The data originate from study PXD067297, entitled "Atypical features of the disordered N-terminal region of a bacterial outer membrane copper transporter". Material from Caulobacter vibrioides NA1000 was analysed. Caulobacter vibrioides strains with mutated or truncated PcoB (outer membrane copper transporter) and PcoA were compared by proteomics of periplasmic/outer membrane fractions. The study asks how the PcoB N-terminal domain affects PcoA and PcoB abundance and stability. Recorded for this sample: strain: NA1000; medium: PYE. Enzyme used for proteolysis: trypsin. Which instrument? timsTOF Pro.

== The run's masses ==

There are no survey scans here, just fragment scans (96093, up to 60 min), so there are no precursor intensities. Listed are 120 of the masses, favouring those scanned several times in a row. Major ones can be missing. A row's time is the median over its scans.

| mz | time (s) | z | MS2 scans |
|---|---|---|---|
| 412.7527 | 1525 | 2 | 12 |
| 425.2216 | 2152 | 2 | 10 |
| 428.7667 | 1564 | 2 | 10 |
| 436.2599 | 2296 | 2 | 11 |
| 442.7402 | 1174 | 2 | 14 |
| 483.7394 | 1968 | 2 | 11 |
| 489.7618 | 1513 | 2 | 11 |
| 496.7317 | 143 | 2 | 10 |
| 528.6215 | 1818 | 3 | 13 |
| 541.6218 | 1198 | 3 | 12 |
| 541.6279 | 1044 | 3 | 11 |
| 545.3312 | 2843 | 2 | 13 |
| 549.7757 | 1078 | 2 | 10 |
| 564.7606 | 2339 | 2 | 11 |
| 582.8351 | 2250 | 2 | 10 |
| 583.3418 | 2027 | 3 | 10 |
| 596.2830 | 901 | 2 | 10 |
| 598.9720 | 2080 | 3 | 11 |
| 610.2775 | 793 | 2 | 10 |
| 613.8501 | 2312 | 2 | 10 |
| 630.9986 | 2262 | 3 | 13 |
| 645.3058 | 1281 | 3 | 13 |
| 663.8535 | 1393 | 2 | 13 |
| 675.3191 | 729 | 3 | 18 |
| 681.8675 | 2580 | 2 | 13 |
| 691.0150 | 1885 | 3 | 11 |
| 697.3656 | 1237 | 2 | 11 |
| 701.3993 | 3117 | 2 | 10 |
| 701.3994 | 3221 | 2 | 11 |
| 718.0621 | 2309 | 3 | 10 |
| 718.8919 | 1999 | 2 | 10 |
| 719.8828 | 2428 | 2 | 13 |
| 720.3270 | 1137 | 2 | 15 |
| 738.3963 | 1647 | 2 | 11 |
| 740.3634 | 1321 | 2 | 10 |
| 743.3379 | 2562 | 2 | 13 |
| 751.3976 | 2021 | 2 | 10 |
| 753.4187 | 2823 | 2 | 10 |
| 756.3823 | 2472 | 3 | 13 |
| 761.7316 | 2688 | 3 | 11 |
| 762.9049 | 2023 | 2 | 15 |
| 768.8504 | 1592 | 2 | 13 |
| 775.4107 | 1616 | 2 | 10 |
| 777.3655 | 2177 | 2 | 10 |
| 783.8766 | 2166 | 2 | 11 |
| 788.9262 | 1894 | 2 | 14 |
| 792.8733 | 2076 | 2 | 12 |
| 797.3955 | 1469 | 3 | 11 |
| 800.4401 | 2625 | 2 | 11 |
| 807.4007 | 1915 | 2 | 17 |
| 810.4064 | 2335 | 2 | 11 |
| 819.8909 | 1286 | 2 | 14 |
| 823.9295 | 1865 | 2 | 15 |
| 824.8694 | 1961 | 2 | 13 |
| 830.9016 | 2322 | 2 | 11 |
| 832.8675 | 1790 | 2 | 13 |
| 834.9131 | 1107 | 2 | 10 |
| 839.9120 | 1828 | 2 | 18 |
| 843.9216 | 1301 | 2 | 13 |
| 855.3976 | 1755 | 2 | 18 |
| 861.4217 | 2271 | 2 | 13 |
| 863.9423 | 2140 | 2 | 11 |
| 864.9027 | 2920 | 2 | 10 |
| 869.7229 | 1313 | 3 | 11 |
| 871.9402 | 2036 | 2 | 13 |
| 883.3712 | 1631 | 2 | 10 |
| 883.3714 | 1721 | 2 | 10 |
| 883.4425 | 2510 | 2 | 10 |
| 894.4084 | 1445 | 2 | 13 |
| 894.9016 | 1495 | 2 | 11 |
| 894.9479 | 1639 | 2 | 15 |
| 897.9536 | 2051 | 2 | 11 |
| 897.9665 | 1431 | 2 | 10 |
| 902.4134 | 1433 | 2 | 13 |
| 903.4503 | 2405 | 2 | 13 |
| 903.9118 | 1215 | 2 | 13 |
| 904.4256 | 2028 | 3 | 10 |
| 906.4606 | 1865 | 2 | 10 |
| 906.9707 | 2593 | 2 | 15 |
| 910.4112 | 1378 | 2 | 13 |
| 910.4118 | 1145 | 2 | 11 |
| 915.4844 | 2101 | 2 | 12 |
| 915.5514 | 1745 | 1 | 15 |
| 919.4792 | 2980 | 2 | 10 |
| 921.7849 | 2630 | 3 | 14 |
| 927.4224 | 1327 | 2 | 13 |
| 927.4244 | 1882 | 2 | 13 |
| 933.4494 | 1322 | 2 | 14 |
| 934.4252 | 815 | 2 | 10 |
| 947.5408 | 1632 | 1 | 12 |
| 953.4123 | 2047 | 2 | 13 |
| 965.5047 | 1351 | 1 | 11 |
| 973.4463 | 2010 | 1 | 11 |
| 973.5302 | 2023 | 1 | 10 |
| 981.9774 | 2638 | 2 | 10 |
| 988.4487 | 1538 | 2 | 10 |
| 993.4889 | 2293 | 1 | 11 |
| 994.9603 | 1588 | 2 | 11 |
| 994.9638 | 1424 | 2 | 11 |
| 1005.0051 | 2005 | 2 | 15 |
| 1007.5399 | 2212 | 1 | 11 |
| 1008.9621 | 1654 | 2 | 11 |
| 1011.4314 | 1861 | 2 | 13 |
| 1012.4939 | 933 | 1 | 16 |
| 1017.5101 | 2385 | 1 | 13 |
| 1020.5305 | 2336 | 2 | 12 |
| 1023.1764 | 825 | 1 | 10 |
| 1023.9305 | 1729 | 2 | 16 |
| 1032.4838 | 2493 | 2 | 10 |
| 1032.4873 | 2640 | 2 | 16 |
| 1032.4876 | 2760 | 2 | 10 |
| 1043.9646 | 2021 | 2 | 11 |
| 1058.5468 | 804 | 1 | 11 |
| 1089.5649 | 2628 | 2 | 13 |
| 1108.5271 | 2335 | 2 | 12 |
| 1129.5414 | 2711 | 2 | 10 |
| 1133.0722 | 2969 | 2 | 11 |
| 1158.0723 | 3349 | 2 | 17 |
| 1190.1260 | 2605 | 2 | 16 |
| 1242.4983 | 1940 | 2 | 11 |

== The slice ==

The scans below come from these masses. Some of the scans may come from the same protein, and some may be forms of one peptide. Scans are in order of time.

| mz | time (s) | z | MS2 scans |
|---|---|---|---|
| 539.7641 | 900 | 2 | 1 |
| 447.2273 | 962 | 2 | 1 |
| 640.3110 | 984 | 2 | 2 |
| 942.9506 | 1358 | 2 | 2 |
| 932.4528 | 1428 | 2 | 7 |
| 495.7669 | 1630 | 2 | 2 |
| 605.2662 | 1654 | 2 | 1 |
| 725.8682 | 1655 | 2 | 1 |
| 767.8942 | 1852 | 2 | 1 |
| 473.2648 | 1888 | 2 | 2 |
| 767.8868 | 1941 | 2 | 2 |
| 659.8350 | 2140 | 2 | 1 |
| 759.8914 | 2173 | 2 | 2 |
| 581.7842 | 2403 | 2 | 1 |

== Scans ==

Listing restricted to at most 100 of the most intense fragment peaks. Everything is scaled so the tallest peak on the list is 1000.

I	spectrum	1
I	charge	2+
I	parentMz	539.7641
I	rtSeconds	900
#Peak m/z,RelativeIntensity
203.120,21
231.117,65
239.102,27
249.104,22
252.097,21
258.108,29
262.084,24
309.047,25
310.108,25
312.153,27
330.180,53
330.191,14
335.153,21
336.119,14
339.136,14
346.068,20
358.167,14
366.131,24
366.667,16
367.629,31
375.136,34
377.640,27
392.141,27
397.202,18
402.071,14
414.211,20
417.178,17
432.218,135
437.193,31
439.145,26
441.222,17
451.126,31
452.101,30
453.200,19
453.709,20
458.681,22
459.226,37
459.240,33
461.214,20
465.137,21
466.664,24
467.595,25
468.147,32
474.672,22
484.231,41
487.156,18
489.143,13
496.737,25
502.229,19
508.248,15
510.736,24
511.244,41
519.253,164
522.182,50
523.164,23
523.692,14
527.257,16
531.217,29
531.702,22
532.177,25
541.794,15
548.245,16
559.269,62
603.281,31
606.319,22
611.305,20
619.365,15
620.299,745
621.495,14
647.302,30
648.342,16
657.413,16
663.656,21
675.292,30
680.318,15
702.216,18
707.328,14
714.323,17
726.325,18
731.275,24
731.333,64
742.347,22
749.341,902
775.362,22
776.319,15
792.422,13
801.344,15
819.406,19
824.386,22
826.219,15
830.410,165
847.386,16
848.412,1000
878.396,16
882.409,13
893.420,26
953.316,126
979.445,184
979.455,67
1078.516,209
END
Top hit: VMVETSGAER
P(correct): 0.99
Close rivals: none in contention
Interpreted peaks:
mz,ion
203.12,a2
231.12,b2
258.11,internal GAE
330.18,b3
358.17,y3-NH3
366.67,y7-NH3(2+)
414.21,y4-H2O
432.22,y4
441.22,b4-H2O
459.23,b4
502.23,y5-NH3
519.25,y5
603.28,y6-NH3
620.30,y6
647.30,b6
731.33,y7-H2O
749.34,y7
775.36,b8
830.41,y8-H2O
848.41,y8
979.46,y9
1078.52,p

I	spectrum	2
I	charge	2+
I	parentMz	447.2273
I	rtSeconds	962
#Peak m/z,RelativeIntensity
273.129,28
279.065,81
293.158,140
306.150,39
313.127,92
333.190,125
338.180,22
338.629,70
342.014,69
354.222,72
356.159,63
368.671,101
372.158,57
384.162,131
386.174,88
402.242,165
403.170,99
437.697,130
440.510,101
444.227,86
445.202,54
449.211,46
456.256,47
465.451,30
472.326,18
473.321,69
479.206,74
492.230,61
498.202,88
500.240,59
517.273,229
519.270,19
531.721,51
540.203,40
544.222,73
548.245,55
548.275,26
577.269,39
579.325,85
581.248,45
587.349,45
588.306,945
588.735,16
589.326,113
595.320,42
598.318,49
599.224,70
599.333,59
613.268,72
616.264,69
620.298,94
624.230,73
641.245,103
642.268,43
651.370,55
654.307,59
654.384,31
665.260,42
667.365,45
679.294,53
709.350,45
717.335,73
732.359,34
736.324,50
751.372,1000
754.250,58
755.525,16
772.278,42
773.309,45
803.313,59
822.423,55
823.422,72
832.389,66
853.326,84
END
Top hit: AAYADNLR
P(correct): 0.50
Close rivals: AAYADNIR, 0.50
Leucine and isoleucine cannot be told apart here.
Interpreted peaks (top candidate):
mz,ion
306.15,b3
402.24,y3
500.24,y4-NH3
517.27,y4
588.31,y5
751.37,y6
822.42,y7

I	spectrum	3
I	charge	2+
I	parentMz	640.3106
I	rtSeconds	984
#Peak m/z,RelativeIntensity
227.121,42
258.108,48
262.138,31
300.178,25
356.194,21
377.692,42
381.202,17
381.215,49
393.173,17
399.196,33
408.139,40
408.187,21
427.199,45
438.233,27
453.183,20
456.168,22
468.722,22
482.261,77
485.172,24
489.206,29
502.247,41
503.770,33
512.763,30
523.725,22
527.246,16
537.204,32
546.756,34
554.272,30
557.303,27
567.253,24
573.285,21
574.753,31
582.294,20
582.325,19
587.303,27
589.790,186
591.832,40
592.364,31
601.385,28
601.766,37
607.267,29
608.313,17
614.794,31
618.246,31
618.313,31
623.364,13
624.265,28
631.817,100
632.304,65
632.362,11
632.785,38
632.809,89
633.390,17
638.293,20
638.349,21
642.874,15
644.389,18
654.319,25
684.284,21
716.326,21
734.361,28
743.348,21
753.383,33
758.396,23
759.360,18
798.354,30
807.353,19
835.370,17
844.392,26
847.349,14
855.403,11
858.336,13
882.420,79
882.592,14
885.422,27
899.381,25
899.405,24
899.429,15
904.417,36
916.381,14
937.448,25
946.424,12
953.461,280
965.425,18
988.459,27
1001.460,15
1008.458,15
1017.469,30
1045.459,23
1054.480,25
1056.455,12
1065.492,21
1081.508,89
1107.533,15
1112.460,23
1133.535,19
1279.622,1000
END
Top hit: TPQAEDGVTYAK
P(correct): 0.99
Close rivals: none in contention
Interpreted peaks:
mz,ion
381.22,y3
468.72,y9-NH3(2+)
482.26,y4
527.25,b5
589.79,y11(2+)
624.27,b6-H2O
638.35,y6
753.38,y7
798.35,b8
882.42,y8
899.41,b9
953.46,y9
1045.46,b10-NH3
1081.51,y10
1279.62,p

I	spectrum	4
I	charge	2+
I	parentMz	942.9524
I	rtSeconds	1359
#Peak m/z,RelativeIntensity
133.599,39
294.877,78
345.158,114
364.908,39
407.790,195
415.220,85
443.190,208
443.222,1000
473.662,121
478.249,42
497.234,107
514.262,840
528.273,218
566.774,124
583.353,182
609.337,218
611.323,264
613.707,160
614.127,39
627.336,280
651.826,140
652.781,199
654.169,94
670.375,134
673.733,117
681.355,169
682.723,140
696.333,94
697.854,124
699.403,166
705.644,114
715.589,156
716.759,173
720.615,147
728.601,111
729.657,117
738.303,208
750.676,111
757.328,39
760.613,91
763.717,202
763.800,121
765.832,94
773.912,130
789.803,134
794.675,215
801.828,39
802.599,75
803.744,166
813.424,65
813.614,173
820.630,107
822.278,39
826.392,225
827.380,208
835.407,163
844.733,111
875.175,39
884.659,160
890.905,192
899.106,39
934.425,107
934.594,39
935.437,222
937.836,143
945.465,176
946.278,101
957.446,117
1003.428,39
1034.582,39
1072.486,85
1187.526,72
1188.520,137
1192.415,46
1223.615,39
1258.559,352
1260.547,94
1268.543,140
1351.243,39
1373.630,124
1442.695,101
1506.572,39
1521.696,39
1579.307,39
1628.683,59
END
Top hit: SQQVAIADDDTAASLHDK
P(correct): 0.60
Close rivals: none in contention
Interpreted peaks:
mz,ion
443.22,b4
497.23,b5-NH3
514.26,b5
609.34,b6-H2O
627.34,b6
681.36,b7-NH3
813.42,b8
826.39,y16-H2O(2+)
835.41,y16(2+)
890.91,y17-NH3(2+)
934.43,p-NH3(2+)
957.45,y9
1072.49,y10
1187.53,y11
1258.56,y12
1373.63,b14
1442.70,y14

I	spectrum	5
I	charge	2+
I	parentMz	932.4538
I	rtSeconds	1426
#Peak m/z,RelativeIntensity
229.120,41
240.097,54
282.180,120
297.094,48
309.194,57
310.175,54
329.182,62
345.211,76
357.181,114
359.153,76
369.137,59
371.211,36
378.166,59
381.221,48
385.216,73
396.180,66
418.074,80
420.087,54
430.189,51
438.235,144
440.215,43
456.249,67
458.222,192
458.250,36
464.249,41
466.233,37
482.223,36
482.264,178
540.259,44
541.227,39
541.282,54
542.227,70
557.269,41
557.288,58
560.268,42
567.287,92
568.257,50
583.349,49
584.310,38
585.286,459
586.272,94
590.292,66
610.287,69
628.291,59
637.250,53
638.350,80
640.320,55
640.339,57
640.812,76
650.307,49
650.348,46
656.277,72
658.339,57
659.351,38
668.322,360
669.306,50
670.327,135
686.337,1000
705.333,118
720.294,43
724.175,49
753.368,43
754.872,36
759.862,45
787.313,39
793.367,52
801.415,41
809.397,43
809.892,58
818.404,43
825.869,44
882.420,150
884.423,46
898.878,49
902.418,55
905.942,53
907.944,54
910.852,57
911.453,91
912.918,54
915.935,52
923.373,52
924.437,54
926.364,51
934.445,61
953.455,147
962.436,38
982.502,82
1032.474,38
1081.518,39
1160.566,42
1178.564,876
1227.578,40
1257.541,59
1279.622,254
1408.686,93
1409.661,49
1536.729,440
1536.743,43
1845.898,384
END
Against scan 3, this peptide measures about 584.29 Da heavier. Shared peaks include scan 3's y3, y4, y6, y7, y8, y9 and y10.
Top hit: EVVQETPQAEDGVTYAK
P(correct): 0.99
Close rivals: none in contention
Interpreted peaks:
mz,ion
229.12,b2
310.18,b3-H2O
357.18,internal VQE
381.22,y3
438.24,b4-H2O
456.25,b4
464.25,y4-H2O
482.26,y4
541.23,internal PQAED
567.29,b5-H2O
568.26,b5-NH3
585.29,b5
638.35,y6
640.32,y12(2+)
668.32,b6-H2O
669.31,b6-NH3
686.34,b6
753.37,y7
759.86,y14-H2O(2+)
809.40,y15-H2O(2+)
809.89,y15-NH3(2+)
818.40,y15(2+)
882.42,y8
911.45,b8
953.46,y9
982.50,b9
1081.52,y10
1160.57,y11-H2O
1178.56,y11
1279.62,y12
1408.69,y13
1536.73,y14

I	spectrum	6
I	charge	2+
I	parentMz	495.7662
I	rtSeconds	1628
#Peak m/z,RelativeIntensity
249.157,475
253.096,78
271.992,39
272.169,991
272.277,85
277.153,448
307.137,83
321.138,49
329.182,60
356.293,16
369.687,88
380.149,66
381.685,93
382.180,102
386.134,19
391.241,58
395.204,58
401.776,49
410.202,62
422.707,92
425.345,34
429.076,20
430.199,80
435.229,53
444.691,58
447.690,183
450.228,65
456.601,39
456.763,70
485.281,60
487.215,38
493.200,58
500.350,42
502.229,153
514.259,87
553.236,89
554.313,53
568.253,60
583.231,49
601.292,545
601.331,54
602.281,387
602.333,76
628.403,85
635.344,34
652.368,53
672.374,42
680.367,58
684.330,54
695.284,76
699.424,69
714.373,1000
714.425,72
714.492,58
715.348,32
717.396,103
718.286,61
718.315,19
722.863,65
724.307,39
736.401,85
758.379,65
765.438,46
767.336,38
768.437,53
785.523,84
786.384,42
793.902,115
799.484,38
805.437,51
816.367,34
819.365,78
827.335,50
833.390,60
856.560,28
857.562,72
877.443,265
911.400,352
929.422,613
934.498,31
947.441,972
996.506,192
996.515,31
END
Top hit: IYIVDDPR
P(correct): 0.99
Close rivals: none in contention
Interpreted peaks:
mz,ion
249.16,a2
272.17,y2
277.15,b2
502.23,y4
601.29,y5
714.37,y6
877.44,y7

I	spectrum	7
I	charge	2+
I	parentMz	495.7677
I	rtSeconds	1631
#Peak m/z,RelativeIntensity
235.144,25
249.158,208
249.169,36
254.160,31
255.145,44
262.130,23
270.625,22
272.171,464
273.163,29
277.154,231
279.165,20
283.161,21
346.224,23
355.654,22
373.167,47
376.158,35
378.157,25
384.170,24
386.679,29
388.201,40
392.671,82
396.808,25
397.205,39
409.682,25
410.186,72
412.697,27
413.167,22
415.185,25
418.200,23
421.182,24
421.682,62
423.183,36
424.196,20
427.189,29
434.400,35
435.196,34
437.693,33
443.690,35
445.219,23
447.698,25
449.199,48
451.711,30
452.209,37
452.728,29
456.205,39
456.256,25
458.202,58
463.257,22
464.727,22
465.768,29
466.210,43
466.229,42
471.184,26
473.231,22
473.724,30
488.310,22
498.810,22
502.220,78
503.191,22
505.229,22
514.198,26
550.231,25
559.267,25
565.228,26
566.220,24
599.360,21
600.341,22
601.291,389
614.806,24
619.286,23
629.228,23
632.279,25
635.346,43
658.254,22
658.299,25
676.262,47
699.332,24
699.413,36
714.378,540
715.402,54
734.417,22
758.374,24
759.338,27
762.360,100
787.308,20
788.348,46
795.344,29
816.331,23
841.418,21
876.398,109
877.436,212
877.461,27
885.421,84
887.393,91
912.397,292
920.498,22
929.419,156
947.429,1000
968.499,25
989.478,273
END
Same precursor as scan 6 and at about the same time. Shared peaks include that scan's b2, y2, y4, y5, y6 and y7.
Top hit: IYIVDDPR
P(correct): 0.99
Close rivals: none in contention
Interpreted peaks:
mz,ion
249.16,a2
254.16,y2-H2O
255.15,y2-NH3
272.17,y2
277.15,b2
502.22,y4
601.29,y5
714.38,y6
877.44,y7

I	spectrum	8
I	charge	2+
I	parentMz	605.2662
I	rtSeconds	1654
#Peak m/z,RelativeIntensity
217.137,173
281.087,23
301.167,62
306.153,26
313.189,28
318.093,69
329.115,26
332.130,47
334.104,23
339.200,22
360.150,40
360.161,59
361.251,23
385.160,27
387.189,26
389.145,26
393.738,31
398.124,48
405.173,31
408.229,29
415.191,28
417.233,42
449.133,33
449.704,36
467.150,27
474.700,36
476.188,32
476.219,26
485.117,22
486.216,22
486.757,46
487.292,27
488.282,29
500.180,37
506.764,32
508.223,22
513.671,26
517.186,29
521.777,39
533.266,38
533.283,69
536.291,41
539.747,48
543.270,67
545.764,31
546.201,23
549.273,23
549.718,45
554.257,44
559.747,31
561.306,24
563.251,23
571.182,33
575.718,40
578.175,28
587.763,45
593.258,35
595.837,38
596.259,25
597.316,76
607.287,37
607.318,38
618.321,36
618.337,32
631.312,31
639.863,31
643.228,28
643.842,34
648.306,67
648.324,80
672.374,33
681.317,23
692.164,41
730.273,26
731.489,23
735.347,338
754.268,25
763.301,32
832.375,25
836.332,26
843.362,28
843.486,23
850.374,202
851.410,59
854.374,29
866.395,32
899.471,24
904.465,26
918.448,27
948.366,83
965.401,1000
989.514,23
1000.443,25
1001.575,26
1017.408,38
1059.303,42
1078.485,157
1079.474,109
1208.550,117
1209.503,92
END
Top hit: MIDDSDLNMR
P(correct): 0.99
Close rivals: none in contention
Interpreted peaks:
mz,ion
217.14,a2
318.09,internal DDS
360.16,b3
533.28,y4
539.75,y9(2+)
596.26,p-H2O(2+)
735.35,y6
850.37,y7
948.37,y8-NH3
965.40,y8
1017.41,b9-H2O
1078.49,y9

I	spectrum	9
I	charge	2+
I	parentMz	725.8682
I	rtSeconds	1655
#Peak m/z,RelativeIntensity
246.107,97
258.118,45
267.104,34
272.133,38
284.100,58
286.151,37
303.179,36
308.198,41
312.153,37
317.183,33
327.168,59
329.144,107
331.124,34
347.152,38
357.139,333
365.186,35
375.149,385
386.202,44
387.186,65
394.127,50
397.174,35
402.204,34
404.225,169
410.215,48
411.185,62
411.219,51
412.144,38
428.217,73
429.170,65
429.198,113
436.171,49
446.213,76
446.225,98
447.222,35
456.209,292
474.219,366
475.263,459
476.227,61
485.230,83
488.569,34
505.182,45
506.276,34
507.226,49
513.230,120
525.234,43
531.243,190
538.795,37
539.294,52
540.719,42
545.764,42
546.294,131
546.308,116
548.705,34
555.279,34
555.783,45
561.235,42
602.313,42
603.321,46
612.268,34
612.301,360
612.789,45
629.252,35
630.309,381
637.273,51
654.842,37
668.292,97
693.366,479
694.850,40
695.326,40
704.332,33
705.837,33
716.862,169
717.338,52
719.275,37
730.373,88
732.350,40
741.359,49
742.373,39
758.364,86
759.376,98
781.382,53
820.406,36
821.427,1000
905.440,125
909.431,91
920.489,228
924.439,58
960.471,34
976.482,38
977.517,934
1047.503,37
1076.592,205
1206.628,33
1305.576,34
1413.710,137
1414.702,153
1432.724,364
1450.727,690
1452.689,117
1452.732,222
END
Top hit: SGTEVGVQFAATQR
P(correct): 0.99
Close rivals: none in contention
Interpreted peaks:
mz,ion
246.11,b3
286.15,y2-NH3
303.18,y2
357.14,b4-H2O
375.15,b4
387.19,internal GTEV
402.20,y7-H2O(2+)
404.23,y3
411.22,y7(2+)
446.23,a5
456.21,b5-H2O
474.22,b5
475.26,y4
513.23,b6-H2O
531.24,b6
538.80,y10(2+)
546.29,y5
602.31,a7
603.32,y11(2+)
612.30,b7-H2O
630.31,b7
693.37,y6
716.86,p-H2O(2+)
730.37,a8
758.36,b8
821.43,y7
905.44,b9
920.49,y8
960.47,y9-NH3
976.48,b10
977.52,y9
1047.50,b11
1076.59,y10
1450.73,p
Looks chimeric with: GAGNEIQLTDSM[+15.9949]AK (2+), giving y3 365.19, b5 429.17, y6 668.29, y8 909.43

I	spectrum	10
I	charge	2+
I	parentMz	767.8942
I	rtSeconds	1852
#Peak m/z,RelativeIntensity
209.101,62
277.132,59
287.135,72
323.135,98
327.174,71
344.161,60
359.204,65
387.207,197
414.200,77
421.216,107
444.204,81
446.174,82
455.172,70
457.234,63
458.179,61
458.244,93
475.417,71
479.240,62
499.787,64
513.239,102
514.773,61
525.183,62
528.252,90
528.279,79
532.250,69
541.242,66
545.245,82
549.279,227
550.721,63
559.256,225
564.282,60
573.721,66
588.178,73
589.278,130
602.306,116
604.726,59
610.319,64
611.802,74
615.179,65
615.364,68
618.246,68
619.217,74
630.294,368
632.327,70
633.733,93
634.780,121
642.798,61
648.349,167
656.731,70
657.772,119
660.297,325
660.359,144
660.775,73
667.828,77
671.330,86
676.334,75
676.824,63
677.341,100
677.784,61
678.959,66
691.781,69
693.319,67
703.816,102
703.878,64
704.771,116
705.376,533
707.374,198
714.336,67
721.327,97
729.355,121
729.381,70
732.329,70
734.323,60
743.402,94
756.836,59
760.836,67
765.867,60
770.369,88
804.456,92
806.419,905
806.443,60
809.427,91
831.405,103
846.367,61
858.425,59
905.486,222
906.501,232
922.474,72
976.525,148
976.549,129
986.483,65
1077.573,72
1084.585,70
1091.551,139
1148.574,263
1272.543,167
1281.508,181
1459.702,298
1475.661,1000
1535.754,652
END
Top hit: AIMAGDAVTGVQVM[+15.9949]R
P(correct): 0.99
Close rivals: none in contention
Interpreted peaks:
mz,ion
387.21,b4
421.22,y3
532.25,y4-NH3
541.24,b6-H2O
549.28,y4
559.26,b6
610.32,y12(2+)
630.29,b7
648.35,y5
705.38,y6
729.36,b8
806.42,y7
905.49,y8
976.53,y9
986.48,b11
1091.55,y10
1148.57,y11

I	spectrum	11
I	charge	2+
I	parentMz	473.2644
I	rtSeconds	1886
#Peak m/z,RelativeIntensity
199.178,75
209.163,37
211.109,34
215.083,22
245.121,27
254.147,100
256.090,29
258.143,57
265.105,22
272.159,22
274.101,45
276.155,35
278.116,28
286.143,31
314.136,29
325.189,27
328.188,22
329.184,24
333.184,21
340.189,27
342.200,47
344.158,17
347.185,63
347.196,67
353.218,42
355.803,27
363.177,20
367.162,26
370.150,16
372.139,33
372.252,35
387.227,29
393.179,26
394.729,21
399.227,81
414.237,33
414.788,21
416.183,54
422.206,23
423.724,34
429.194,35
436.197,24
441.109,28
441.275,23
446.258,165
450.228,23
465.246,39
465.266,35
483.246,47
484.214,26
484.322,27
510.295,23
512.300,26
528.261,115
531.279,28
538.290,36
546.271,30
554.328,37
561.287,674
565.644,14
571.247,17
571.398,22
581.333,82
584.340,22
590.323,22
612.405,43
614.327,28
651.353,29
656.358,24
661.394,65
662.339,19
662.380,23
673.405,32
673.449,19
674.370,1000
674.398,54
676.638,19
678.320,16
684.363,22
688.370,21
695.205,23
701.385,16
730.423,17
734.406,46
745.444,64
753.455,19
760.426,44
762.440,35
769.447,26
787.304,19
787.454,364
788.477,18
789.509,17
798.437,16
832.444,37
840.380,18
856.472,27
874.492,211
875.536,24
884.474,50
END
Top hit: ASLLDVAEK
P(correct): 0.99
Close rivals: none in contention
Interpreted peaks:
mz,ion
254.15,b3-H2O
258.14,y2-H2O
272.16,b3
276.16,y2
328.19,internal LDV
329.18,y3-H2O
342.20,internal LLD
347.20,y3
446.26,y4
561.29,y5
581.33,b6-H2O
656.36,y6-H2O
674.37,y6
769.45,y7-H2O
787.45,y7
856.47,y8-H2O
874.49,y8

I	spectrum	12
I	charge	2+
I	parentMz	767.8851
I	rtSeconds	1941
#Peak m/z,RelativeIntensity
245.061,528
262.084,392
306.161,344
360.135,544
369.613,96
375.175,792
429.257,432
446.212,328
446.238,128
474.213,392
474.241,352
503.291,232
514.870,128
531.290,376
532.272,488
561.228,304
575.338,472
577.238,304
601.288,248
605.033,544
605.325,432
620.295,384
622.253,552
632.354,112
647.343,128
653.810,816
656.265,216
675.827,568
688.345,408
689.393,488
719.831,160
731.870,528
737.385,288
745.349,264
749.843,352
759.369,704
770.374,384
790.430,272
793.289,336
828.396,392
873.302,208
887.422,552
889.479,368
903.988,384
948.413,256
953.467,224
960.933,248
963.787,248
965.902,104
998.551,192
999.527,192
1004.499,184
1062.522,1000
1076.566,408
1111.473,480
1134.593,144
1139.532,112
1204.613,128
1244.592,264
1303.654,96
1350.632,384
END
Top hit: AIM[+15.9949]AGDAVTGVQVMR
P(correct): 0.90
Close rivals: none in contention
Interpreted peaks:
mz,ion
306.16,y2
632.35,y5
675.83,y13(2+)
745.35,b8
759.37,p-NH3(2+)
790.43,y7
828.40,b9-H2O
889.48,y8
1350.63,y13

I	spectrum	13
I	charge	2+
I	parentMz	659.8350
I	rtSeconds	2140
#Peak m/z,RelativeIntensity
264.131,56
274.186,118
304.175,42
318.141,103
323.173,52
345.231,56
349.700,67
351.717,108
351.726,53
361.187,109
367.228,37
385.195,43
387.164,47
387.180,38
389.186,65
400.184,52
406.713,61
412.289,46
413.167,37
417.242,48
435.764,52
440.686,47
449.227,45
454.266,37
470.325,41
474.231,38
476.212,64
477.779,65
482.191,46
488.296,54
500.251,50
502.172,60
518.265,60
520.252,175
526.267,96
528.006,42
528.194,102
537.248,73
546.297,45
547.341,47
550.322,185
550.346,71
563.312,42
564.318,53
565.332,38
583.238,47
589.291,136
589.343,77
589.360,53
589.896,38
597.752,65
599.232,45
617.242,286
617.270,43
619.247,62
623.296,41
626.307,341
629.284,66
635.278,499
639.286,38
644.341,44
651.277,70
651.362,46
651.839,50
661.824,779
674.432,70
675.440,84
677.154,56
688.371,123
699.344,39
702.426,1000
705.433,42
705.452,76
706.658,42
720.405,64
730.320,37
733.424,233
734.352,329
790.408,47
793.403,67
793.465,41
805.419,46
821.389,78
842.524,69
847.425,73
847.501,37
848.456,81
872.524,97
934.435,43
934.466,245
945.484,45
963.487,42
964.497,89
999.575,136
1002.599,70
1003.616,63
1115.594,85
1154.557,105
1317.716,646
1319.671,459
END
Top hit: RFLATLPAEDDA
P(correct): 0.99
Close rivals: none in contention
Interpreted peaks:
mz,ion
304.18,b2
351.72,b6(2+)
435.76,b8(2+)
488.30,b4
502.17,y5-H2O
589.34,b5
599.23,y6-H2O
617.24,y6
674.43,a6
702.43,b6
730.32,y7

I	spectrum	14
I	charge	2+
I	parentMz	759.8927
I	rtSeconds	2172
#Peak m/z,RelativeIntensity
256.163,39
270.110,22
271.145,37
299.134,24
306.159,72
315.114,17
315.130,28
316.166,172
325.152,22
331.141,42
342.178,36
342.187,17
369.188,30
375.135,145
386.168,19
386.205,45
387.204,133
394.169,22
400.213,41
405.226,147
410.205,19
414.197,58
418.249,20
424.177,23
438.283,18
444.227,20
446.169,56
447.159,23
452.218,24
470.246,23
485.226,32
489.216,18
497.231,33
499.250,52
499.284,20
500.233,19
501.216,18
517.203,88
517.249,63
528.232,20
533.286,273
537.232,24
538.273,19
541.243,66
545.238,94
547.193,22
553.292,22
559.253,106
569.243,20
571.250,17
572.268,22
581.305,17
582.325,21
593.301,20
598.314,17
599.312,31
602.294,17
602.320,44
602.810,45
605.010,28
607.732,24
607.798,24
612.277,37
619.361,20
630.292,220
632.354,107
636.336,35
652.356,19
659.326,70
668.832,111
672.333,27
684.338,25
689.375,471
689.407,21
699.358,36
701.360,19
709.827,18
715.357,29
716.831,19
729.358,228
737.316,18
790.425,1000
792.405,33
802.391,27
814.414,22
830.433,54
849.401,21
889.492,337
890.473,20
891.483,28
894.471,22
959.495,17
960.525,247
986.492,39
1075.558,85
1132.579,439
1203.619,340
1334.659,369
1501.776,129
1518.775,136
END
Against scan 12, this peptide measures about 15.98 Da lighter. Recurring here: that scan's y2, y5, y7 and y8. Shifted by that mass: that scan's b8 to 729.36, y13 to 1334.66.
Top hit: AIMAGDAVTGVQVMR
P(correct): 0.99
Close rivals: none in contention
Interpreted peaks:
mz,ion
306.16,y2
315.13,internal AGDA
316.17,b3
375.14,internal MAGD
386.21,internal TGVQ
387.20,b4
405.23,y3
444.23,b5
533.29,y4
538.27,y10(2+)
541.24,b6-H2O
559.25,b6
593.30,y12-H2O(2+)
602.29,a7
602.32,y12(2+)
612.28,b7-H2O
630.29,b7
632.35,y5
659.33,y13-NH3(2+)
689.38,y6
701.36,a8
715.36,y14-H2O(2+)
729.36,b8
790.43,y7
889.49,y8
960.53,y9
986.49,b11
1075.56,y10
1132.58,y11
1203.62,y12
1334.66,y13
1518.78,p

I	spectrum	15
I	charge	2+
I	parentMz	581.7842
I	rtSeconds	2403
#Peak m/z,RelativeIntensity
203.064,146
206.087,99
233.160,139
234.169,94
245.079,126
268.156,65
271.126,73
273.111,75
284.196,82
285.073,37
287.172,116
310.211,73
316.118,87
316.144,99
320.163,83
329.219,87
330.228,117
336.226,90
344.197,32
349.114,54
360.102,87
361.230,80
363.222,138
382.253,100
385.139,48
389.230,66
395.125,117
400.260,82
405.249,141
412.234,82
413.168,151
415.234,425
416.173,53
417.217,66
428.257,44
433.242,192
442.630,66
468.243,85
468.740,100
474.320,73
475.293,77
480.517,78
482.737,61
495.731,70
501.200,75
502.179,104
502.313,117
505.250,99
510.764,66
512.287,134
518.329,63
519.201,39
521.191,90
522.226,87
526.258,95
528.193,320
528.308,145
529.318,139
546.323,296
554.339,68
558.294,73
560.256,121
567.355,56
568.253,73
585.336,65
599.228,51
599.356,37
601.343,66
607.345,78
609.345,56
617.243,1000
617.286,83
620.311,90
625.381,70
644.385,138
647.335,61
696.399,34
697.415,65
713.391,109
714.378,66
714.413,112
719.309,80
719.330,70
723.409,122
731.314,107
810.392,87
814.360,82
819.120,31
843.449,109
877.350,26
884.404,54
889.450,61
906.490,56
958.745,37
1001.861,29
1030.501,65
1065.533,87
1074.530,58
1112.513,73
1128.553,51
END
Relative to scan 13, the neutral mass is about 156.10 Da lighter. Recurring here: scan 13's y6. Moved by the same mass: that scan's b5 to 433.24 (b4 here), b6 to 546.32 (b5 here).
Top hit: FLATLPAEDDA
P(correct): 0.90
Close rivals: none in contention
Interpreted peaks:
mz,ion
233.16,a2
360.10,internal EDD
405.25,a4
415.23,b4-H2O
433.24,b4
502.18,y5-H2O
518.33,a5
528.19,internal PAEDD
528.31,b5-H2O
546.32,b5
599.23,y6-H2O
617.24,y6
696.40,b7-H2O
714.41,b7
843.45,b8
884.40,y9-H2O

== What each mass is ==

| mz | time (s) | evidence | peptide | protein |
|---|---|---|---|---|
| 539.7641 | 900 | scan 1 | VMVETSGAER | dgrA |
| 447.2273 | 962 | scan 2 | AAYADNLR (I or L uncertain) | Uncharacterized protein (A0A0H3C9M9) |
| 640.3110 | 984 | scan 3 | TPQAEDGVTYAK | fmt |
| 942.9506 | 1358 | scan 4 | SQQVAIADDDTAASLHDK (uncertain) | fmt, if the peptide is right |
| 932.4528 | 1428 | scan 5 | EVVQETPQAEDGVTYAK | fmt |
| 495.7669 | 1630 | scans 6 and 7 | IYIVDDPR | dgrA |
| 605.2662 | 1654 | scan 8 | MIDDSDLNMR | Uncharacterized protein (A0A0H3C9M9) |
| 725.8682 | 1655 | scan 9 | SGTEVGVQFAATQR | dgrA |
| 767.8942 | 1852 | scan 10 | AIMAGDAVTGVQVM[+15.9949]R | fmt |
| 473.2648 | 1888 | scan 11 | ASLLDVAEK | dgrA |
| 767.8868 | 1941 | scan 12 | AIM[+15.9949]AGDAVTGVQVMR | fmt |
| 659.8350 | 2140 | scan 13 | RFLATLPAEDDA | dgrA |
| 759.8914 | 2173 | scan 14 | AIMAGDAVTGVQVMR | fmt |
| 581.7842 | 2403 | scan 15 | FLATLPAEDDA | dgrA |

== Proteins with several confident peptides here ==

- Scans 1, 6, 7, 9, 11, 13 and 15: 6 peptides of Diguanylate receptor protein dgrA (dgrA, A0A0H3C8I1). These scans cover residues 2-11, 23-30, 34-42, 77-90 and 107-118 of its 118 residues.
- Scans 2 and 8: 2 peptides of Uncharacterized protein (CCNA_02025, A0A0H3C9M9). These scans cover residues 1-10 and 12-19 of its 88 residues.
- Scans 3, 5, 10, 12 and 14: 3 peptides of Methionyl-tRNA formyltransferase (fmt, B8GYF1). These scans cover residues 123-137 and 186-202 of its 308 residues. Scan 4 may belong here too.